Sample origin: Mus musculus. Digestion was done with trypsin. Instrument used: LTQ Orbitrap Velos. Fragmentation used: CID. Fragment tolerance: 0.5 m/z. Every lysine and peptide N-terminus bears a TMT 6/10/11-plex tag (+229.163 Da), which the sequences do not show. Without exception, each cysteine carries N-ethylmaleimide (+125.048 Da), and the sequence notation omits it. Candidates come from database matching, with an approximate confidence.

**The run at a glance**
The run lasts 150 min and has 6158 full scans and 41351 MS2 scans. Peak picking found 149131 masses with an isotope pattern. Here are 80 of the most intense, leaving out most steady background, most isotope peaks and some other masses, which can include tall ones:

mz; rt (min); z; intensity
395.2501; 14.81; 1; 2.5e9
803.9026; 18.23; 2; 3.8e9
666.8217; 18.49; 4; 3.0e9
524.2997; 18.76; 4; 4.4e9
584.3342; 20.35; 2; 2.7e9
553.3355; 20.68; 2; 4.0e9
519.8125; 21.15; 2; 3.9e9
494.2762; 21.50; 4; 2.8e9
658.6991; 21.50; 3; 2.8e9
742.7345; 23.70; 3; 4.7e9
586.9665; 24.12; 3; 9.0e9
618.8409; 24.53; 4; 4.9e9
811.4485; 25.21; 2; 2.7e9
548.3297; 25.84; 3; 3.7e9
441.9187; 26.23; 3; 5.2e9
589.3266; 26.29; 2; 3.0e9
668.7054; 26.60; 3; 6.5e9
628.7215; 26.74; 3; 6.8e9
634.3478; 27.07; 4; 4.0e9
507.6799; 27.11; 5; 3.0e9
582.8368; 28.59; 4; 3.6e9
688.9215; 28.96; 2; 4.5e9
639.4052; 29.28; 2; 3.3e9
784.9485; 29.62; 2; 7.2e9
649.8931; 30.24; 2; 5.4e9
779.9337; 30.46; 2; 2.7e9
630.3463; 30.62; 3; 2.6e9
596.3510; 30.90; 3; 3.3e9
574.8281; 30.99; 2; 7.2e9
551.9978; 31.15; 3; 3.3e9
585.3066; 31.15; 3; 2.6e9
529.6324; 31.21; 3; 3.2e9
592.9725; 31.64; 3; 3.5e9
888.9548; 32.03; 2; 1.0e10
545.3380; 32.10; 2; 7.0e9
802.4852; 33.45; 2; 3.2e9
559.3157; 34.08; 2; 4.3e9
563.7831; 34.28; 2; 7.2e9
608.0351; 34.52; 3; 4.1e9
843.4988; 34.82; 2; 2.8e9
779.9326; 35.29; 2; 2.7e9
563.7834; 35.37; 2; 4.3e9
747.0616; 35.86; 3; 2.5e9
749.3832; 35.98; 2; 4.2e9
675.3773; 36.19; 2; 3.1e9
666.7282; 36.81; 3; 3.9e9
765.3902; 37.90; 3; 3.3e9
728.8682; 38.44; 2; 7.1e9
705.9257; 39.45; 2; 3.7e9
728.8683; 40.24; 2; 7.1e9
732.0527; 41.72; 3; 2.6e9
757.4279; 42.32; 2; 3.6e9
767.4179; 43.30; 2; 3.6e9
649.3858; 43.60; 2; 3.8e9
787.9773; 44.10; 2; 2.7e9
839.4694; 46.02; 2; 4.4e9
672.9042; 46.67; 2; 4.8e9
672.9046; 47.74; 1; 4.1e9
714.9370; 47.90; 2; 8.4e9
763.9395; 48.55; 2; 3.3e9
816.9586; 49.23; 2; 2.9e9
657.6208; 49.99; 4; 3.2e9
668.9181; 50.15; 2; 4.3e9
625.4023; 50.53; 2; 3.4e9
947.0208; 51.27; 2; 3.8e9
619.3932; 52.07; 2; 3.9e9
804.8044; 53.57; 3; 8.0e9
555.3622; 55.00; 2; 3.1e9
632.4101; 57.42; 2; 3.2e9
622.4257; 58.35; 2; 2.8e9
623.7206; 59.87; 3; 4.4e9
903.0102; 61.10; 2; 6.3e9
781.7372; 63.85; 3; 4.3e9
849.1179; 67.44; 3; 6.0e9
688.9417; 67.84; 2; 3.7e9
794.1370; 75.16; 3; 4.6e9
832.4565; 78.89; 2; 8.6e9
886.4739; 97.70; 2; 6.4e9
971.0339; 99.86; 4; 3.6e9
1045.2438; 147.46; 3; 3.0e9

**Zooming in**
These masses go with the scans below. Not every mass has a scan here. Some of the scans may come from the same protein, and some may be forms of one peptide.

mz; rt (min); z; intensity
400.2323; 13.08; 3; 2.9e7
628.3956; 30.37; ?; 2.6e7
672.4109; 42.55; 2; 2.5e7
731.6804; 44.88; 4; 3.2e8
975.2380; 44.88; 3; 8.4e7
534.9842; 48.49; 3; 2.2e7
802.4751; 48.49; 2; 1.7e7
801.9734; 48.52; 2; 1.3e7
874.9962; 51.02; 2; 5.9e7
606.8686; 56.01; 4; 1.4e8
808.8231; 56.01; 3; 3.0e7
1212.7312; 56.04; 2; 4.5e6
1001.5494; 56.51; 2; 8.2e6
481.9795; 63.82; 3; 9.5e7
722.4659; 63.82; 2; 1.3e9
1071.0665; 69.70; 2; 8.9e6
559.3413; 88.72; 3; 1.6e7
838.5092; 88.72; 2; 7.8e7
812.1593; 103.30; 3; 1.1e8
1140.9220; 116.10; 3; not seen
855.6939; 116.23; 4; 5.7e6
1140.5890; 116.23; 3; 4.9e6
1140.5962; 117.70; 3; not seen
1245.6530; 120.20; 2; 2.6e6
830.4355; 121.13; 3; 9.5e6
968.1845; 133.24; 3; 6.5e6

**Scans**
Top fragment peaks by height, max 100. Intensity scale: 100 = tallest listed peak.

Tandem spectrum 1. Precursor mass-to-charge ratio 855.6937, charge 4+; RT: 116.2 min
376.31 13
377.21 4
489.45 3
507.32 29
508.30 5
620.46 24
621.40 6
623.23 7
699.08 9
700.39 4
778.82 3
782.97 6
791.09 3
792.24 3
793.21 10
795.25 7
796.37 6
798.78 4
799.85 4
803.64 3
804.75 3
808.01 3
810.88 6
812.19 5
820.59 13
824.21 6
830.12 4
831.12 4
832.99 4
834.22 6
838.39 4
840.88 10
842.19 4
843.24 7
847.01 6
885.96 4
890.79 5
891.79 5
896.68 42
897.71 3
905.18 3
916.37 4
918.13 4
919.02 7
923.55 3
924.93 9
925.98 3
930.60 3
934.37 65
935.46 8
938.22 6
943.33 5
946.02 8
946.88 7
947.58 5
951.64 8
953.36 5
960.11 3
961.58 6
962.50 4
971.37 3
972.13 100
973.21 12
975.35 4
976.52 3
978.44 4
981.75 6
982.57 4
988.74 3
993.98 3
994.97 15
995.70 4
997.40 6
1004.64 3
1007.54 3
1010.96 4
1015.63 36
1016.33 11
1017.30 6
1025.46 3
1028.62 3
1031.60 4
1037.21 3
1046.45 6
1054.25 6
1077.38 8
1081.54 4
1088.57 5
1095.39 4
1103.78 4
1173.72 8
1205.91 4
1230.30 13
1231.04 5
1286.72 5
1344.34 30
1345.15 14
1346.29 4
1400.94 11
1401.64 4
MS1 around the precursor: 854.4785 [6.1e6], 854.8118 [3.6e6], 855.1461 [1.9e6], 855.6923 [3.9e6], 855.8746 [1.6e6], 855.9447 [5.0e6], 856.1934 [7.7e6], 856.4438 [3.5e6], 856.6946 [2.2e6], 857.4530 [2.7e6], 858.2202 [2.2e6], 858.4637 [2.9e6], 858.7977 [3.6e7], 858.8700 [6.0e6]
Match: GPEGPQGPPGHVGPPGPDECEILDIIMK
Match probability: 99%
Next best: nothing close
Peak identities:
376.31 → y(1)
377.21 → y(1) M+1
507.32 → y(2)
508.30 → y(2) M+1
620.46 → y(3)
621.40 → y(3) M+1
699.08 → b(13) 2+
961.58 → y(6)
962.50 → y(6) M+1
994.97 → b(19) 2+
1046.45 → b(9)
1173.72 → b(21) 2+
1230.30 → b(22) 2+
1344.34 → b(24) 2+
1400.94 → b(25) 2+

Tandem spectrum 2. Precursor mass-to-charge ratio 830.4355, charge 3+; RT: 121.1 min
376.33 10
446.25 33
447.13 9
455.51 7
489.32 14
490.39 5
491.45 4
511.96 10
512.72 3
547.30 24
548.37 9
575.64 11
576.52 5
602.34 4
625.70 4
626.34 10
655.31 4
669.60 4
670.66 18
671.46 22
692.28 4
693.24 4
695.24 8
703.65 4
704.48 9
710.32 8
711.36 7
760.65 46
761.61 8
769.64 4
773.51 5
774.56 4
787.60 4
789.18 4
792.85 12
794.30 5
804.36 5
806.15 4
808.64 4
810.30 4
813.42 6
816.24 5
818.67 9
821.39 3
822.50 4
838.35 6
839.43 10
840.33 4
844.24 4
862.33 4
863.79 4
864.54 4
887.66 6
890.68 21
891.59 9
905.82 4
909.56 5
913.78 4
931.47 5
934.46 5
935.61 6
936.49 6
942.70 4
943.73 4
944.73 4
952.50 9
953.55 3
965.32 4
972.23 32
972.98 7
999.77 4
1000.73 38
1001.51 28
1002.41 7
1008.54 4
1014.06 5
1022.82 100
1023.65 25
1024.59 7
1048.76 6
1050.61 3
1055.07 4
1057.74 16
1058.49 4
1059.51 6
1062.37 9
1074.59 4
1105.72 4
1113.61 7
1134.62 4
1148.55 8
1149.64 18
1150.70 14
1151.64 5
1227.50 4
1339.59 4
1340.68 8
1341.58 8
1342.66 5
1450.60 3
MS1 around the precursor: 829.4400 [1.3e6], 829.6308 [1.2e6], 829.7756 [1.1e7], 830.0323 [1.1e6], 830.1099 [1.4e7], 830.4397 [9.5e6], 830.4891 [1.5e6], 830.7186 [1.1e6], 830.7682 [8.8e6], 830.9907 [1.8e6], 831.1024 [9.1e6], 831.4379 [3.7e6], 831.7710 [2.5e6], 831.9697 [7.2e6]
Match: TPPEAIALCSSLLEYTPSSR
Match probability: 90%
Next best: nothing close
Peak identities:
446.25 → y(4)
447.13 → y(4) M+1
511.96 → b(8) 2+
547.30 → y(5)
548.37 → y(5) M+1
710.32 → y(6)
760.65 → b(12)-H2O 2+
821.39 → y(7)-H2O
839.43 → y(7)
840.33 → y(7) M+1
890.68 → b(14) 2+
909.56 → b(7)
934.46 → y(8)-H2O
952.50 → y(8)
953.55 → y(8) M+1
972.23 → b(15) 2+
1022.82 → b(16) 2+
1062.37 → b(17)-H2O 2+

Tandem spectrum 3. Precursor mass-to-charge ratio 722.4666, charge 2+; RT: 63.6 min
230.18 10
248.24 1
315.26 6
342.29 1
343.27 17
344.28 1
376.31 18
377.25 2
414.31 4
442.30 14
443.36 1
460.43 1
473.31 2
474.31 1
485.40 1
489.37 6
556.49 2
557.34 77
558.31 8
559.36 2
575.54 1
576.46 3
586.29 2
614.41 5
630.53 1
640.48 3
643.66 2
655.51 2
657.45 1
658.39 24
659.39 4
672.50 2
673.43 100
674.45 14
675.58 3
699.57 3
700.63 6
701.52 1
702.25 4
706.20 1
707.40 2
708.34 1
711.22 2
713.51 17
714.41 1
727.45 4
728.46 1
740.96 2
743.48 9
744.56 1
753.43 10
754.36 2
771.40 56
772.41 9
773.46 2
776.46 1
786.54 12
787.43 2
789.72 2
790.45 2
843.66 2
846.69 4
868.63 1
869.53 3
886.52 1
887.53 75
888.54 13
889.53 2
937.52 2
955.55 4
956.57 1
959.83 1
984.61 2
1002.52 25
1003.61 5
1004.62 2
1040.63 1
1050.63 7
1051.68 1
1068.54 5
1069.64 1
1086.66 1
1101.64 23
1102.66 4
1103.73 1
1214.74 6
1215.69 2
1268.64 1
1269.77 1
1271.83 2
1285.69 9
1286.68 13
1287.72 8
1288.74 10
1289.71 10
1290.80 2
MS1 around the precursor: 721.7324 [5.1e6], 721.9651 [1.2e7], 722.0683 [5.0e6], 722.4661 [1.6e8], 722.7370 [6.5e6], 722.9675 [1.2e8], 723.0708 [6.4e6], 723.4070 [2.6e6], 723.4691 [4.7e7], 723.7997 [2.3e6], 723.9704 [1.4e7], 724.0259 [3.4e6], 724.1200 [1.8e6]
Match: LVDTLPSIK
Match probability: 99%
Next best: nothing close
Peak identities:
315.26 → a(1)
343.27 → b(1)
376.31 → y(1)
377.25 → y(1) M+1
414.31 → a(2)
442.30 → b(2)
443.36 → b(2) M+1
489.37 → y(2)
557.34 → b(3)
558.31 → b(3) M+1
576.46 → y(3)
640.48 → b(4)-H2O
655.51 → y(4)-H2O
658.39 → b(4)
659.39 → b(4) M+1
673.43 → y(4)
674.45 → y(4) M+1
713.51 → parent-H2O 2+
743.48 → a(5)
753.43 → b(5)-H2O
754.36 → b(5)-H2O M+1
771.40 → b(5)
772.41 → b(5) M+1
786.54 → y(5)
787.43 → y(5) M+1
869.53 → y(6)-H2O
887.53 → y(6)
888.54 → y(6) M+1
955.55 → b(7)
956.57 → b(7) M+1
1002.52 → y(7)
1003.61 → y(7) M+1
1050.63 → b(8)-H2O
1051.68 → b(8)-H2O M+1
1068.54 → b(8)
1069.64 → b(8) M+1
1101.64 → y(8)
1102.66 → y(8) M+1

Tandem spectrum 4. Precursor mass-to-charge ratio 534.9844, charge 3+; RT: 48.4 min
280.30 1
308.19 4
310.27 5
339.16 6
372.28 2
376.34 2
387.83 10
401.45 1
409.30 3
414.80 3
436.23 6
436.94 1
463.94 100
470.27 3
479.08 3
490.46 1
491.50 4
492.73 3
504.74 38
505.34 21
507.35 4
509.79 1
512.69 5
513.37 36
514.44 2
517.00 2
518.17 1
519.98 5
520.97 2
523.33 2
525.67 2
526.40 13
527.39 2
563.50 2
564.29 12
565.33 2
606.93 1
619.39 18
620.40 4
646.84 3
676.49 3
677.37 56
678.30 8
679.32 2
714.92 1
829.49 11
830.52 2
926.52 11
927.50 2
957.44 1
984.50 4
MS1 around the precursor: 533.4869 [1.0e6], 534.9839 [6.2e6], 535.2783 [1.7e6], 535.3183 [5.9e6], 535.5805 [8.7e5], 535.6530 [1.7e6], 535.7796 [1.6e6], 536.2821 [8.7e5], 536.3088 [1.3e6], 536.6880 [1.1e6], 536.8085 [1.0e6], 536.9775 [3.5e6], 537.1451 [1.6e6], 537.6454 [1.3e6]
Match: GNYLPPLPLPHR
Match probability: 99%
Next best: nothing close
Peak identities:
310.27 → y(5) 2+
387.83 → b(5) 2+
409.30 → y(3)
436.23 → b(6) 2+
463.94 → y(8) 2+
505.34 → y(4)-NH3
564.29 → b(3)
565.33 → b(3) M+1
619.39 → y(5)
620.40 → y(5) M+1
677.37 → b(4)
678.30 → b(4) M+1
829.49 → y(7)
830.52 → y(7) M+1
926.52 → y(8)
927.50 → y(8) M+1
984.50 → b(7)

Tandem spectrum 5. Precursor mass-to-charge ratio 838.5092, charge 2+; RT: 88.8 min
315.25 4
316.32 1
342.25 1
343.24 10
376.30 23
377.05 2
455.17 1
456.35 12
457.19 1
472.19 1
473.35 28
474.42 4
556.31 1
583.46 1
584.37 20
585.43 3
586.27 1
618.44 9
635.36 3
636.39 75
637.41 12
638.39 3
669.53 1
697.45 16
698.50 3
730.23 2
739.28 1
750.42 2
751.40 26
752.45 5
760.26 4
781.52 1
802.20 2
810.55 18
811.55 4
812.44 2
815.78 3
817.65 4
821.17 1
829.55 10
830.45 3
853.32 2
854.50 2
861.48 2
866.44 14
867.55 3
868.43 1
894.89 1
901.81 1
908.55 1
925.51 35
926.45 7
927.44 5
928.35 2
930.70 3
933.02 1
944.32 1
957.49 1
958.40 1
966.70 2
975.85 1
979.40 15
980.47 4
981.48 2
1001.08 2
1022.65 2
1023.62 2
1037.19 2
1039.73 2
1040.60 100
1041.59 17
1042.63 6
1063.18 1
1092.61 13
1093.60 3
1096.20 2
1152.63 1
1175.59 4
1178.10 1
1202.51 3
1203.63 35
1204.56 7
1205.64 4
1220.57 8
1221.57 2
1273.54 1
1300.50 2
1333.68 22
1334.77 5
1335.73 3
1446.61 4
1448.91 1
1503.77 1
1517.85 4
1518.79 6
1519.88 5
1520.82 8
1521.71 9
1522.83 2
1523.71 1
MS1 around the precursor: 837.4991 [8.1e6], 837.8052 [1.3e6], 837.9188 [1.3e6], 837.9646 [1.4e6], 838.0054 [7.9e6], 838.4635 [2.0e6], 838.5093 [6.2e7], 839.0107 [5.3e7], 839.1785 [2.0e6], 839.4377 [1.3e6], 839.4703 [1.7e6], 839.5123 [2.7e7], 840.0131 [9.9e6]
Match: IIQLLDDYPK
Match probability: 99%
Next best: nothing close
Peak identities:
315.25 → a(1)
343.24 → b(1)
376.30 → y(1)
456.35 → b(2)
457.19 → b(2) M+1
473.35 → y(2)
474.42 → y(2) M+1
584.37 → b(3)
585.43 → b(3) M+1
618.44 → y(3)-H2O
636.39 → y(3)
637.41 → y(3) M+1
697.45 → b(4)
698.50 → b(4) M+1
751.40 → y(4)
752.45 → y(4) M+1
810.55 → b(5)
811.55 → b(5) M+1
829.55 → parent-H2O 2+
866.44 → y(5)
867.55 → y(5) M+1
925.51 → b(6)
926.45 → b(6) M+1
979.40 → y(6)
980.47 → y(6) M+1
1023.62 → b(7)-NH3
1040.60 → b(7)
1041.59 → b(7) M+1
1092.61 → y(7)
1093.60 → y(7) M+1
1175.59 → a(8)
1203.63 → b(8)
1204.56 → b(8) M+1
1220.57 → y(8)
1221.57 → y(8) M+1
1333.68 → y(9)
1334.77 → y(9) M+1

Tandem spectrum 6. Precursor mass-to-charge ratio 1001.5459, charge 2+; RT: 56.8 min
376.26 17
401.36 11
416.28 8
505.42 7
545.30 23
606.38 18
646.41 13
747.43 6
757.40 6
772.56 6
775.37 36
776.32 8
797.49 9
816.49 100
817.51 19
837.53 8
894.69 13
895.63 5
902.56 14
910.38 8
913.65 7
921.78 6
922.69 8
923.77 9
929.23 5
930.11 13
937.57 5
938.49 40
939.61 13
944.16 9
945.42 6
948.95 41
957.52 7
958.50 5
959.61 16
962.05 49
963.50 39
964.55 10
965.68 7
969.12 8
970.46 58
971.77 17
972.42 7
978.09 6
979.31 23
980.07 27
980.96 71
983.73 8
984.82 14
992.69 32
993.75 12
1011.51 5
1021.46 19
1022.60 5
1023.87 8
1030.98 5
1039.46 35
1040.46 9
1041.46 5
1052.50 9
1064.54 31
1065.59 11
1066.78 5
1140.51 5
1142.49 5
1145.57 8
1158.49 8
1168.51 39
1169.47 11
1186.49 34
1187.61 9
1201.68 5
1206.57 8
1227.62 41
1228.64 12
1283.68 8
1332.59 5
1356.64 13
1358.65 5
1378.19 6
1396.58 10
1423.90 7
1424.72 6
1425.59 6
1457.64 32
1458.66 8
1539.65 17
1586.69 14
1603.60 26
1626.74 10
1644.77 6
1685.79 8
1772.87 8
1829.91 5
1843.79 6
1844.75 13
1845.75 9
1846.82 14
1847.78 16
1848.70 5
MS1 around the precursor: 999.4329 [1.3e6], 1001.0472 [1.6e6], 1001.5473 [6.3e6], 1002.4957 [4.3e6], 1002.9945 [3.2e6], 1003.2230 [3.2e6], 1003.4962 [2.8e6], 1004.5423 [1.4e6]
Match: SVETEYTFPLTEK
Match probability: 99%
Next best: nothing close
Peak identities:
376.26 → y(1)
416.28 → b(2)
505.42 → y(2)
545.30 → b(3)
606.38 → y(3)
646.41 → b(4)
747.43 → a(5)
757.40 → b(5)-H2O
775.37 → b(5)
776.32 → b(5) M+1
816.49 → y(5)
817.51 → y(5) M+1
910.38 → a(6)
938.49 → b(6)
939.61 → b(6) M+1
945.42 → y(6)-H2O
963.50 → y(6)
964.55 → y(6) M+1
992.69 → parent-H2O 2+
1011.51 → a(7)
1021.46 → b(7)-H2O
1022.60 → b(7)-H2O M+1
1039.46 → b(7)
1040.46 → b(7) M+1
1064.54 → y(7)
1065.59 → y(7) M+1
1158.49 → a(8)
1168.51 → b(8)-H2O
1169.47 → b(8)-H2O M+1
1186.49 → b(8)
1187.61 → b(8) M+1
1227.62 → y(8)
1228.64 → y(8) M+1
1283.68 → b(9)
1356.64 → y(9)
1396.58 → b(10)
1457.64 → y(10)
1458.66 → y(10) M+1
1586.69 → y(11)
1626.74 → b(12)
1685.79 → y(12)

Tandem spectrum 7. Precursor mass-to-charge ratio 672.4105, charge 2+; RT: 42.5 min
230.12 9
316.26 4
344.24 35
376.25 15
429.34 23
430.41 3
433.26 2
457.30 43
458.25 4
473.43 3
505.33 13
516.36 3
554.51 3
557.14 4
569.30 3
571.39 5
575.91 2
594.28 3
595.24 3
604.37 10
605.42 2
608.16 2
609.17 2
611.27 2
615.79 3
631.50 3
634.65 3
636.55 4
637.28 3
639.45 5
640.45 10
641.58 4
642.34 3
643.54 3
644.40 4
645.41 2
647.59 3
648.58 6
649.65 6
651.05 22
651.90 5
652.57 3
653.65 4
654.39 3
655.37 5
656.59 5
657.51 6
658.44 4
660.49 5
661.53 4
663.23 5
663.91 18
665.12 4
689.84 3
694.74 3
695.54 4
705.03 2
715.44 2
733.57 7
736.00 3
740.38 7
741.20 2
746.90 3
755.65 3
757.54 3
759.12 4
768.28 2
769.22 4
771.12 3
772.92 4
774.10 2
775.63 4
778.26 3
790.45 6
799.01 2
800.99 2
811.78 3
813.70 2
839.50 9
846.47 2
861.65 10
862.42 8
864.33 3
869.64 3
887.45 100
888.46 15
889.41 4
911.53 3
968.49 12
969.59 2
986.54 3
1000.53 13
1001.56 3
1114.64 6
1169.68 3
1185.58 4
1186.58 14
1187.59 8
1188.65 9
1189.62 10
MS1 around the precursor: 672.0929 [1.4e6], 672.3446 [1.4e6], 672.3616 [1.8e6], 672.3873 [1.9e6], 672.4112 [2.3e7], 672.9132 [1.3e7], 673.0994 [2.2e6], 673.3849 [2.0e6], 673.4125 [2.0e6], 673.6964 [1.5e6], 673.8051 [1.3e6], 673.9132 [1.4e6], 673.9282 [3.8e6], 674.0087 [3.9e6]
Match: NLPWVEK
Match probability: 99%
Next best: nothing close
Peak identities:
316.26 → a(1)
344.24 → b(1)
376.25 → y(1)
429.34 → a(2)
457.30 → b(2)
458.25 → b(2) M+1
505.33 → y(2)
604.37 → y(3)
605.42 → y(3) M+1
740.38 → b(4)
741.20 → b(4) M+1
790.45 → y(4)
839.50 → b(5)
887.45 → y(5)
888.46 → y(5) M+1
968.49 → b(6)
969.59 → b(6) M+1
1000.53 → y(6)
1001.56 → y(6) M+1

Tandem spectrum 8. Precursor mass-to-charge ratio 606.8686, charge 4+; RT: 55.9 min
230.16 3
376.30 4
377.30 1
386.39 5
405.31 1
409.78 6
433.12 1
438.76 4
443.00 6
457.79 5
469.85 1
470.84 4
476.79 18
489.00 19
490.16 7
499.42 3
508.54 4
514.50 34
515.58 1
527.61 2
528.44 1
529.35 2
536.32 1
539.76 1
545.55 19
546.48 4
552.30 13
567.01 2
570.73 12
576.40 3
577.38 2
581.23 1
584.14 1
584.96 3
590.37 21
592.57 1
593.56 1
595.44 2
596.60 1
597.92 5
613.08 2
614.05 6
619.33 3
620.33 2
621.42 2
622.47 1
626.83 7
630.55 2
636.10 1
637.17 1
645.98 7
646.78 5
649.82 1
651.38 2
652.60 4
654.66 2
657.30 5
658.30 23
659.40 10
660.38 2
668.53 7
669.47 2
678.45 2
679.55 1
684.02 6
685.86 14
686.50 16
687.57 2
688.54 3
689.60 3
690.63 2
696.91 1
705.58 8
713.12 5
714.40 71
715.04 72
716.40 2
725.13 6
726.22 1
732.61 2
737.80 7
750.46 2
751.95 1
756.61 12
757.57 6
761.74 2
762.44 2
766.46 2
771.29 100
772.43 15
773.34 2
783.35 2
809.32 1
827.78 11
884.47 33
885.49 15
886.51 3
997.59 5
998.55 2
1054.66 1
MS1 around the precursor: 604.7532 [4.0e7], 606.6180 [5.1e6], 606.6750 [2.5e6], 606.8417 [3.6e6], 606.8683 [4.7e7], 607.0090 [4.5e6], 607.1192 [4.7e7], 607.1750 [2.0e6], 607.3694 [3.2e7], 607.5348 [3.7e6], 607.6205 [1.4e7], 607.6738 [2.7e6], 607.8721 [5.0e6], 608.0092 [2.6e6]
Match: GLEELLIGGSHLKENK
Match probability: 99%
Next best: nothing close
Peak identities:
376.30 → y(1)
377.30 → y(1) M+1
476.79 → y(9) 3+
489.00 → y(4) 2+
514.50 → y(10) 3+
529.35 → b(3)
545.55 → y(5) 2+
552.30 → y(11) 3+
619.33 → y(3)
658.30 → b(4)
659.40 → b(4) M+1
668.53 → b(11) 2+
685.86 → y(8) 2+
705.58 → y(9)-H2O 2+
714.40 → y(9) 2+
771.29 → b(5) or y(10) 2+
827.78 → y(11) 2+
884.47 → b(6)
885.49 → b(6) M+1
997.59 → b(7)
998.55 → b(7) M+1

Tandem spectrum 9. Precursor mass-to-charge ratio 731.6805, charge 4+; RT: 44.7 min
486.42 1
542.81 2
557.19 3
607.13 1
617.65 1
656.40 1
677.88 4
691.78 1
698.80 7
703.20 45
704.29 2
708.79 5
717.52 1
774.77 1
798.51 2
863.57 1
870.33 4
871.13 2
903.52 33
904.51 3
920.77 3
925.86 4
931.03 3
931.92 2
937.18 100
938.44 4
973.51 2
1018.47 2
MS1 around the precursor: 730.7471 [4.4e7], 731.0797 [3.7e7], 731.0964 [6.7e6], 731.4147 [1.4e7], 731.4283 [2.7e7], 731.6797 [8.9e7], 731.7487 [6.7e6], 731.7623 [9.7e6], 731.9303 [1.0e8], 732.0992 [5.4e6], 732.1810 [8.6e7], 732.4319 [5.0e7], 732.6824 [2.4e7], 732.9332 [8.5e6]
Match: HDYVLNIQVKPKPTASEVTP
Match probability: 99%
Next best: nothing close
Peak identities:
557.19 → b(10) 3+
870.33 → b(17) 3+
903.52 → b(18) 3+
920.77 → y(13) 2+
937.18 → b(19) 3+

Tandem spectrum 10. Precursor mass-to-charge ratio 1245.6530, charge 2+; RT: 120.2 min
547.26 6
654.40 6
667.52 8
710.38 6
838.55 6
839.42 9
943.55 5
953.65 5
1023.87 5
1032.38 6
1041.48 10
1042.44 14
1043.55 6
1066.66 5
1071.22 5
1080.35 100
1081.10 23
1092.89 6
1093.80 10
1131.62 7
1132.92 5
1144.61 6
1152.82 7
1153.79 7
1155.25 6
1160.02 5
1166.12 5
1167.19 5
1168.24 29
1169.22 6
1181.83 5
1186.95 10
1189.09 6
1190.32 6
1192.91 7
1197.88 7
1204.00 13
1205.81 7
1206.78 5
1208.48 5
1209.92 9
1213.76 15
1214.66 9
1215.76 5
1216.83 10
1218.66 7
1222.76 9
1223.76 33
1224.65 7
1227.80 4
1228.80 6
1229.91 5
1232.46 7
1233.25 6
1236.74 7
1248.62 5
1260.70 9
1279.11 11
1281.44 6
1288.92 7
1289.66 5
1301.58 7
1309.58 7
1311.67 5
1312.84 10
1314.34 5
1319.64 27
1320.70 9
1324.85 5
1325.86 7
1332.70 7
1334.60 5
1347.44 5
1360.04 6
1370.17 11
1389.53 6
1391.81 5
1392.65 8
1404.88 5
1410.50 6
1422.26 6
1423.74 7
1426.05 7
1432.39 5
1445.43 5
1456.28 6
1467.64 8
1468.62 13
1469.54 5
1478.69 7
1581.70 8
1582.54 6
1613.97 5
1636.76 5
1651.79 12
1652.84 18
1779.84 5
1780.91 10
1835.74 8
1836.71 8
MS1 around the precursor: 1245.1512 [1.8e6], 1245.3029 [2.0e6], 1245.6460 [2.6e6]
Match: TPPEAIALCSSLLEYTPSSR as its M+1 isotope
Match probability: 75%
Next best: nothing close
Peak identities:
547.26 → y(5)
654.40 → b(4)
710.38 → y(6)
838.55 → b(6)
839.42 → y(7)
1080.35 → y(19) 2+
1222.76 → a(9)
1319.64 → b(10)-H2O
1320.70 → b(10)-H2O M+1
1467.64 → y(12)
1651.79 → y(14)
1779.84 → b(14)

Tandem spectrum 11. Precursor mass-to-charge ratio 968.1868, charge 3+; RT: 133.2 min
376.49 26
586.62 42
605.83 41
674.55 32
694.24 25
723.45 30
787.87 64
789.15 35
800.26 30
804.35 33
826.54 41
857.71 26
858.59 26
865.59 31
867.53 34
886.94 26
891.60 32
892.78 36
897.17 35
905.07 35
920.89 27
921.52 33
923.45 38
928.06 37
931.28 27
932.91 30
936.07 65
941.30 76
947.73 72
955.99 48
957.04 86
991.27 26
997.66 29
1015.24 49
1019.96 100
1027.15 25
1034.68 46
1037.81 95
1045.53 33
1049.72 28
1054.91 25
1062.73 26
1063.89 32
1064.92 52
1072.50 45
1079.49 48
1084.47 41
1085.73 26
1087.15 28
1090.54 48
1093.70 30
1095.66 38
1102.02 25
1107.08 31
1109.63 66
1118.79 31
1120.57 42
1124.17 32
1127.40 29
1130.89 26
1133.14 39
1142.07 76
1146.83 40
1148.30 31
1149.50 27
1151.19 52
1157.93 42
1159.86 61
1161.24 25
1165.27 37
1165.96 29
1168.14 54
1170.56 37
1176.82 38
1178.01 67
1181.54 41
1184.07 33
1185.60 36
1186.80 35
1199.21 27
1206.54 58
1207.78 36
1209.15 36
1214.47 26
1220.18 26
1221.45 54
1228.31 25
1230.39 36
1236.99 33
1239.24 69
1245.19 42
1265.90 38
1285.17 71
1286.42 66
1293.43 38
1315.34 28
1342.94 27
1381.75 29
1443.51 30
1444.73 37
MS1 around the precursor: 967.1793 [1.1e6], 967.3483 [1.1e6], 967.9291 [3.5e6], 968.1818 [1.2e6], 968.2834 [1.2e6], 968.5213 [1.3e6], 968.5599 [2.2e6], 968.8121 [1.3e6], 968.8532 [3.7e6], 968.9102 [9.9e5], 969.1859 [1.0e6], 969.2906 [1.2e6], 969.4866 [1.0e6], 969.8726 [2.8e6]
Match: none found

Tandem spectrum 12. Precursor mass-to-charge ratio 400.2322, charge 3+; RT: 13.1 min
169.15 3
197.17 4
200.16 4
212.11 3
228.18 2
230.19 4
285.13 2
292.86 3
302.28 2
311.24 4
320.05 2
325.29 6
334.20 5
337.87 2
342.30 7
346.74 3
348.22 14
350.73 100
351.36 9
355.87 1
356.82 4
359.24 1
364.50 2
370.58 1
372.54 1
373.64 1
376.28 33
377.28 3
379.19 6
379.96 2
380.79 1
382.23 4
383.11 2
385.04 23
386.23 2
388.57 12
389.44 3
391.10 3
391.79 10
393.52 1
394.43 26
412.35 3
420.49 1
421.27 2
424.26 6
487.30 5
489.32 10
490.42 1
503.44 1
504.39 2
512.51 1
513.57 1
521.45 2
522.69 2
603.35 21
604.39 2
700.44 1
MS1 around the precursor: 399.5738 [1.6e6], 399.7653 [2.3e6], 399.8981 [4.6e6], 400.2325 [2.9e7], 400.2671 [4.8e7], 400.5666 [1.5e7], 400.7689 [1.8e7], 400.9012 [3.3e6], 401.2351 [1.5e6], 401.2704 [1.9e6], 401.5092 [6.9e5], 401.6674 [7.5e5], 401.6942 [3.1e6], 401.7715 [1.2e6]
Match: unknown

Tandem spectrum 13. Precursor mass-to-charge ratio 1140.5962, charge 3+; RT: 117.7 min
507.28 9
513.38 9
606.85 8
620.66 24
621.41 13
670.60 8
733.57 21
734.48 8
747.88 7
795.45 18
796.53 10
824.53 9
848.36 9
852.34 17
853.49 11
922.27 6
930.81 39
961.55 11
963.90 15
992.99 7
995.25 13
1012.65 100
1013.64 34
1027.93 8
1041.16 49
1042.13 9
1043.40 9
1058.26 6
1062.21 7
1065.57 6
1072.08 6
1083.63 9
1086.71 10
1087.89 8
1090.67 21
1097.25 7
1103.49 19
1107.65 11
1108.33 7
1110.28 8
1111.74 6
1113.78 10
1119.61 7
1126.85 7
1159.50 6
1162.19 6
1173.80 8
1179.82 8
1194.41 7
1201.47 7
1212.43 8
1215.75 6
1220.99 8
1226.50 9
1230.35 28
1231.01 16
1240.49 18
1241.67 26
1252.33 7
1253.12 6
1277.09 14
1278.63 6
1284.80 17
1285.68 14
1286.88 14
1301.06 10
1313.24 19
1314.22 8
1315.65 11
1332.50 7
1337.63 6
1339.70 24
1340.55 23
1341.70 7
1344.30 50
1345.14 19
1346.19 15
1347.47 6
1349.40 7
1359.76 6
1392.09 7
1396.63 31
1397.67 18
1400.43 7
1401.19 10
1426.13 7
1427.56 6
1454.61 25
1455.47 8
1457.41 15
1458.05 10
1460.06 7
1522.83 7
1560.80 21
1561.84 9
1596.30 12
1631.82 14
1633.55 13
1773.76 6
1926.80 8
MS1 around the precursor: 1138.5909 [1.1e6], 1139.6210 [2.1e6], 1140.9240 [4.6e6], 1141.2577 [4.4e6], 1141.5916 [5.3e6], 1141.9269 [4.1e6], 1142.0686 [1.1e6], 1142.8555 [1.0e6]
Same neutral mass as scan 1, at another charge, but 2 min later. Shared peaks include scan 1's b(19) 2+, b(21) 2+, b(22) 2+, b(24) 2+, y(2) and y(6).
Match: GPEGPQGPPGHVGPPGPDECEILDIIMK
Match probability: 90%
Next best: nothing close
Peak identities:
507.28 → y(2)
513.38 → b(3)
670.60 → b(12) 2+
733.57 → y(4)
734.48 → y(4) M+1
795.45 → b(6)
796.53 → b(6) M+1
848.36 → y(5)
852.34 → b(7)
853.49 → b(7) M+1
930.81 → b(18) 2+
961.55 → y(6)
995.25 → b(19) 2+
1012.65 → y(15) 2+
1041.16 → y(16) 2+
1090.67 → y(17) 2+
1103.49 → b(10)
1173.80 → b(21) 2+
1230.35 → b(22) 2+
1240.49 → b(11)
1284.80 → y(21) 2+
1286.88 → b(23) 2+
1313.24 → y(22) 2+
1339.70 → b(12)
1340.55 → b(12) M+1
1344.30 → b(24) 2+
1396.63 → b(13)
1397.67 → b(13) M+1
1454.61 → y(25) 2+
1457.41 → b(26) 2+
1522.83 → b(27) 2+
1560.80 → y(10)
1561.84 → y(10) M+1
1926.80 → y(14)

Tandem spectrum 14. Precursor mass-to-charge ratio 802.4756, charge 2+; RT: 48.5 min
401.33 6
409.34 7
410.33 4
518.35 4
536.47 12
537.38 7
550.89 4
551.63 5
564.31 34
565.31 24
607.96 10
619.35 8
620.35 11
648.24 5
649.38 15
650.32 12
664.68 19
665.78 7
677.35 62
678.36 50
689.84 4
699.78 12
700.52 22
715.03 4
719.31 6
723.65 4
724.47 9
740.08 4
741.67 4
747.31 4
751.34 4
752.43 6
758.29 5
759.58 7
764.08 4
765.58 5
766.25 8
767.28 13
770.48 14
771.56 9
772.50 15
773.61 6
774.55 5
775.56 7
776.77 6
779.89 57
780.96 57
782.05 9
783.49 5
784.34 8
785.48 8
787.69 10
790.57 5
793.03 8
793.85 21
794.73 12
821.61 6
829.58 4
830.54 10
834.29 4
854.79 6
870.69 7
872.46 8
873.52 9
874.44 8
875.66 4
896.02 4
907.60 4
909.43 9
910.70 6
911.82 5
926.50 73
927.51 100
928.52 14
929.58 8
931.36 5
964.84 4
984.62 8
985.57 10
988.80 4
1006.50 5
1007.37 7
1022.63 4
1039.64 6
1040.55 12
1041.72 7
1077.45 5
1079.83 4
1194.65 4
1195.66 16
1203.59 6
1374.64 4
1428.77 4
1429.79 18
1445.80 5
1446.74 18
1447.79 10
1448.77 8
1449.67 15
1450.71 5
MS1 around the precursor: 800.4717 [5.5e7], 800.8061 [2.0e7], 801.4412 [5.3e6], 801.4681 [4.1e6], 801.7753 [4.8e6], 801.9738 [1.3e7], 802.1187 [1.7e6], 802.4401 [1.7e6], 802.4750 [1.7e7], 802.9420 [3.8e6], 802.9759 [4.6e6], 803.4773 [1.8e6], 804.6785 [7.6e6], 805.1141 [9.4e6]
Match: GNYLPPLPLPHR as its M+1 isotope
Match probability: 99%
Next best: nothing close
Peak identities:
401.33 → b(2)
409.34 → y(3)
536.47 → a(3)
564.31 → b(3)
619.35 → y(5)
649.38 → a(4)
677.35 → b(4)
793.03 → parent-H2O 2+
829.58 → y(7)
909.43 → y(8)-NH3
926.50 → y(8)
984.62 → b(7)
1022.63 → y(9)-NH3
1039.64 → y(9)
1194.65 → b(9)
1428.77 → b(11)

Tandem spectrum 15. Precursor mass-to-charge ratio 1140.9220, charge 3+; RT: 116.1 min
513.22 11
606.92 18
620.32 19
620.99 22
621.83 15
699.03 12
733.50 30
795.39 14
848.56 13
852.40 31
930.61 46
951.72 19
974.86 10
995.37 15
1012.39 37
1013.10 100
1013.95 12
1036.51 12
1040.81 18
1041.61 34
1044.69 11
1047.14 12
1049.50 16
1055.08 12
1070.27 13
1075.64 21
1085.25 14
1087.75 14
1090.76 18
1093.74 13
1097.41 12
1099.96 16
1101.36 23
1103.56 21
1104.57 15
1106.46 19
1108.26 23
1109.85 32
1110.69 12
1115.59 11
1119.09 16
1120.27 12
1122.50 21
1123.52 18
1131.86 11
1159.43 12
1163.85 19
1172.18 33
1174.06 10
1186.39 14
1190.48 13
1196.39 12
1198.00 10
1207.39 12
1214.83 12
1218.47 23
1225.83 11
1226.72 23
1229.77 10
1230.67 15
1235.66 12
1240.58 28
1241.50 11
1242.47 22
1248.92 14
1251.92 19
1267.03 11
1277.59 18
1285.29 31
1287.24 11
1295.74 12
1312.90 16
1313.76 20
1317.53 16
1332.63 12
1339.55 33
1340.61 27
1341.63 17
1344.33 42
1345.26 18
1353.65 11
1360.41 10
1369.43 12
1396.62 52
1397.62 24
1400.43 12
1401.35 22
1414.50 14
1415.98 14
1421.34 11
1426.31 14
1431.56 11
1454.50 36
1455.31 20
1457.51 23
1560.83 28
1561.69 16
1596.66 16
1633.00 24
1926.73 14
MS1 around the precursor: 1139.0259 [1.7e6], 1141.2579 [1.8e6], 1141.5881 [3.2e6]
Match: GPEGPQGPPGHVGPPGPDECEILDIIMK as its M+1 isotope
Match probability: 95%
Next best: nothing close
Peak identities:
513.22 → b(3)
620.32 → y(3)
620.99 → b(11) 2+
699.03 → b(13) 2+
733.50 → y(4)
795.39 → b(6)
848.56 → y(5)
852.40 → b(7)
930.61 → b(18) 2+
1012.39 → y(15) 2+
1090.76 → y(17) 2+
1099.96 → b(20)-H2O 2+
1103.56 → b(10)
1104.57 → b(10) M+1
1240.58 → b(11)
1241.50 → b(11) M+1
1277.59 → b(23)-H2O 2+
1339.55 → b(12)
1340.61 → b(12) M+1
1344.33 → b(24) 2+
1396.62 → b(13)
1397.62 → b(13) M+1
1454.50 → y(25) 2+
1457.51 → b(26) 2+
1560.83 → y(10)
1561.69 → y(10) M+1

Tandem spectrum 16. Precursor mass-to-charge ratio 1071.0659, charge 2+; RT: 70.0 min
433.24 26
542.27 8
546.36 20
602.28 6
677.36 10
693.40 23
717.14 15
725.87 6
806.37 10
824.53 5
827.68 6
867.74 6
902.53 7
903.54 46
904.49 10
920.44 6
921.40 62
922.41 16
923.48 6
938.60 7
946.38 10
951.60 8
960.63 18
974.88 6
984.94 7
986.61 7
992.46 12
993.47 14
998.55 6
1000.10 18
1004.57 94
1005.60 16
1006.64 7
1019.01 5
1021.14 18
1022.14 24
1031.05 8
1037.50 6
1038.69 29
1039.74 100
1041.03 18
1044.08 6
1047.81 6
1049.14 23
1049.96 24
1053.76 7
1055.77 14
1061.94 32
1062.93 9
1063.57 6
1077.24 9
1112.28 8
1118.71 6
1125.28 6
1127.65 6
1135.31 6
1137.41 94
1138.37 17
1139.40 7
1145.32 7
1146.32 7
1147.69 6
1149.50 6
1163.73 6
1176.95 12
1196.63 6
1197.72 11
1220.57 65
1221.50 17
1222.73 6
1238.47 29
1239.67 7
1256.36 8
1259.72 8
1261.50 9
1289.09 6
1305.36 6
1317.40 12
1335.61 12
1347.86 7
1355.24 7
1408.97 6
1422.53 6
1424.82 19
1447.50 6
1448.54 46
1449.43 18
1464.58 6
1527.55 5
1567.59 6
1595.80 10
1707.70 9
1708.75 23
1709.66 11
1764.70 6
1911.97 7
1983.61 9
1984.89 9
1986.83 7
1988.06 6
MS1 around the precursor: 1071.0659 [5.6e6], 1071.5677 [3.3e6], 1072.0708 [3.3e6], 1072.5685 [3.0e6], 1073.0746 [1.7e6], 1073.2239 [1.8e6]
Match: GFNEEDTDTPLFIGK
Match probability: 99%
Next best: nothing close
Peak identities:
433.24 → y(2)
546.36 → y(3)
677.36 → b(4)
693.40 → y(4)
806.37 → b(5)
903.54 → y(6)
904.49 → y(6) M+1
921.40 → b(6)
922.41 → b(6) M+1
986.61 → y(7)-H2O
1004.57 → y(7)
1005.60 → y(7) M+1
1061.94 → parent-H2O 2+
1137.41 → b(8)
1138.37 → b(8) M+1
1220.57 → y(9)
1238.47 → b(9)
1335.61 → y(10) or b(10)
1448.54 → b(11)
1449.43 → b(11) M+1
1464.58 → y(11)
1595.80 → b(12)
1707.70 → y(13)
1708.75 → b(13)
1709.66 → b(13) M+1

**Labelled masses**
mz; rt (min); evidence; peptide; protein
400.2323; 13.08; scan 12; unknown; -
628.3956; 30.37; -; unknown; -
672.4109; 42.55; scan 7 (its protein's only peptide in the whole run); NLPWVEK; Rfc5 (rests on one peptide)
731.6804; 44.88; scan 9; HDYVLNIQVKPKPTASEVTP; Ca5b
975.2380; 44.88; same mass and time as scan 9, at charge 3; HDYVLNIQVKPKPTASEVTP; Ca5b
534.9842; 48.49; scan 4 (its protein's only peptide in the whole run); GNYLPPLPLPHR; Mrpl17 (rests on one peptide)
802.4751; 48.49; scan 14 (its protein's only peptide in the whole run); GNYLPPLPLPHR as its M+1 isotope; Mrpl17 (rests on one peptide)
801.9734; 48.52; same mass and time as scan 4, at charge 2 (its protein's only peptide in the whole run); GNYLPPLPLPHR; Mrpl17 (rests on one peptide)
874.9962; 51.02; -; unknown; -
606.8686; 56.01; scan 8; GLEELLIGGSHLKENK; Col6a1
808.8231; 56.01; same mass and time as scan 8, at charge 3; GLEELLIGGSHLKENK; Col6a1
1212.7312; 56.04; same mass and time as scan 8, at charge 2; GLEELLIGGSHLKENK; Col6a1
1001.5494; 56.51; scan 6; SVETEYTFPLTEK; Rplp0
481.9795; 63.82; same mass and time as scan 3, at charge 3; LVDTLPSIK; Ca5b
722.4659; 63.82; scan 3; LVDTLPSIK; Ca5b
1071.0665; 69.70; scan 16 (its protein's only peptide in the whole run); GFNEEDTDTPLFIGK; Smchd1 (rests on one peptide)
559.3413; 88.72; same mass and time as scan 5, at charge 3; IIQLLDDYPK; Rplp0
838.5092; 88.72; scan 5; IIQLLDDYPK; Rplp0
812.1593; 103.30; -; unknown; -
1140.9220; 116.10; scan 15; GPEGPQGPPGHVGPPGPDECEILDIIMK as its M+1 isotope; Col6a1
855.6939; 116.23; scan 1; GPEGPQGPPGHVGPPGPDECEILDIIMK; Col6a1
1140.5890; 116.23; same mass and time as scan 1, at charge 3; GPEGPQGPPGHVGPPGPDECEILDIIMK; Col6a1
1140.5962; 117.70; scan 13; GPEGPQGPPGHVGPPGPDECEILDIIMK; Col6a1
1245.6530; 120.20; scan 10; TPPEAIALCSSLLEYTPSSR as its M+1 isotope (uncertain); Gsk3a, if the peptide is right
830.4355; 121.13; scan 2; TPPEAIALCSSLLEYTPSSR; Gsk3a
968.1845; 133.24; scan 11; unknown; -

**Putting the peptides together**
- Scans 1, 8, 13 and 15: 2 peptides of Collagen alpha-1(VI) chain (Col6a1, Q04857). These scans cover residues 135-150 and 574-601 of its 1025 residues.
- Scans 3 and 9: 2 peptides of Carbonic anhydrase 5B, mitochondrial (Ca5b, Q9QZA0). These scans cover residues 196-204 and 298-317 of its 317 residues.
- Scans 5 and 6: 2 peptides of Large ribosomal subunit protein uL10 (Rplp0, P14869). These scans cover residues 17-26 and 252-264 of its 317 residues.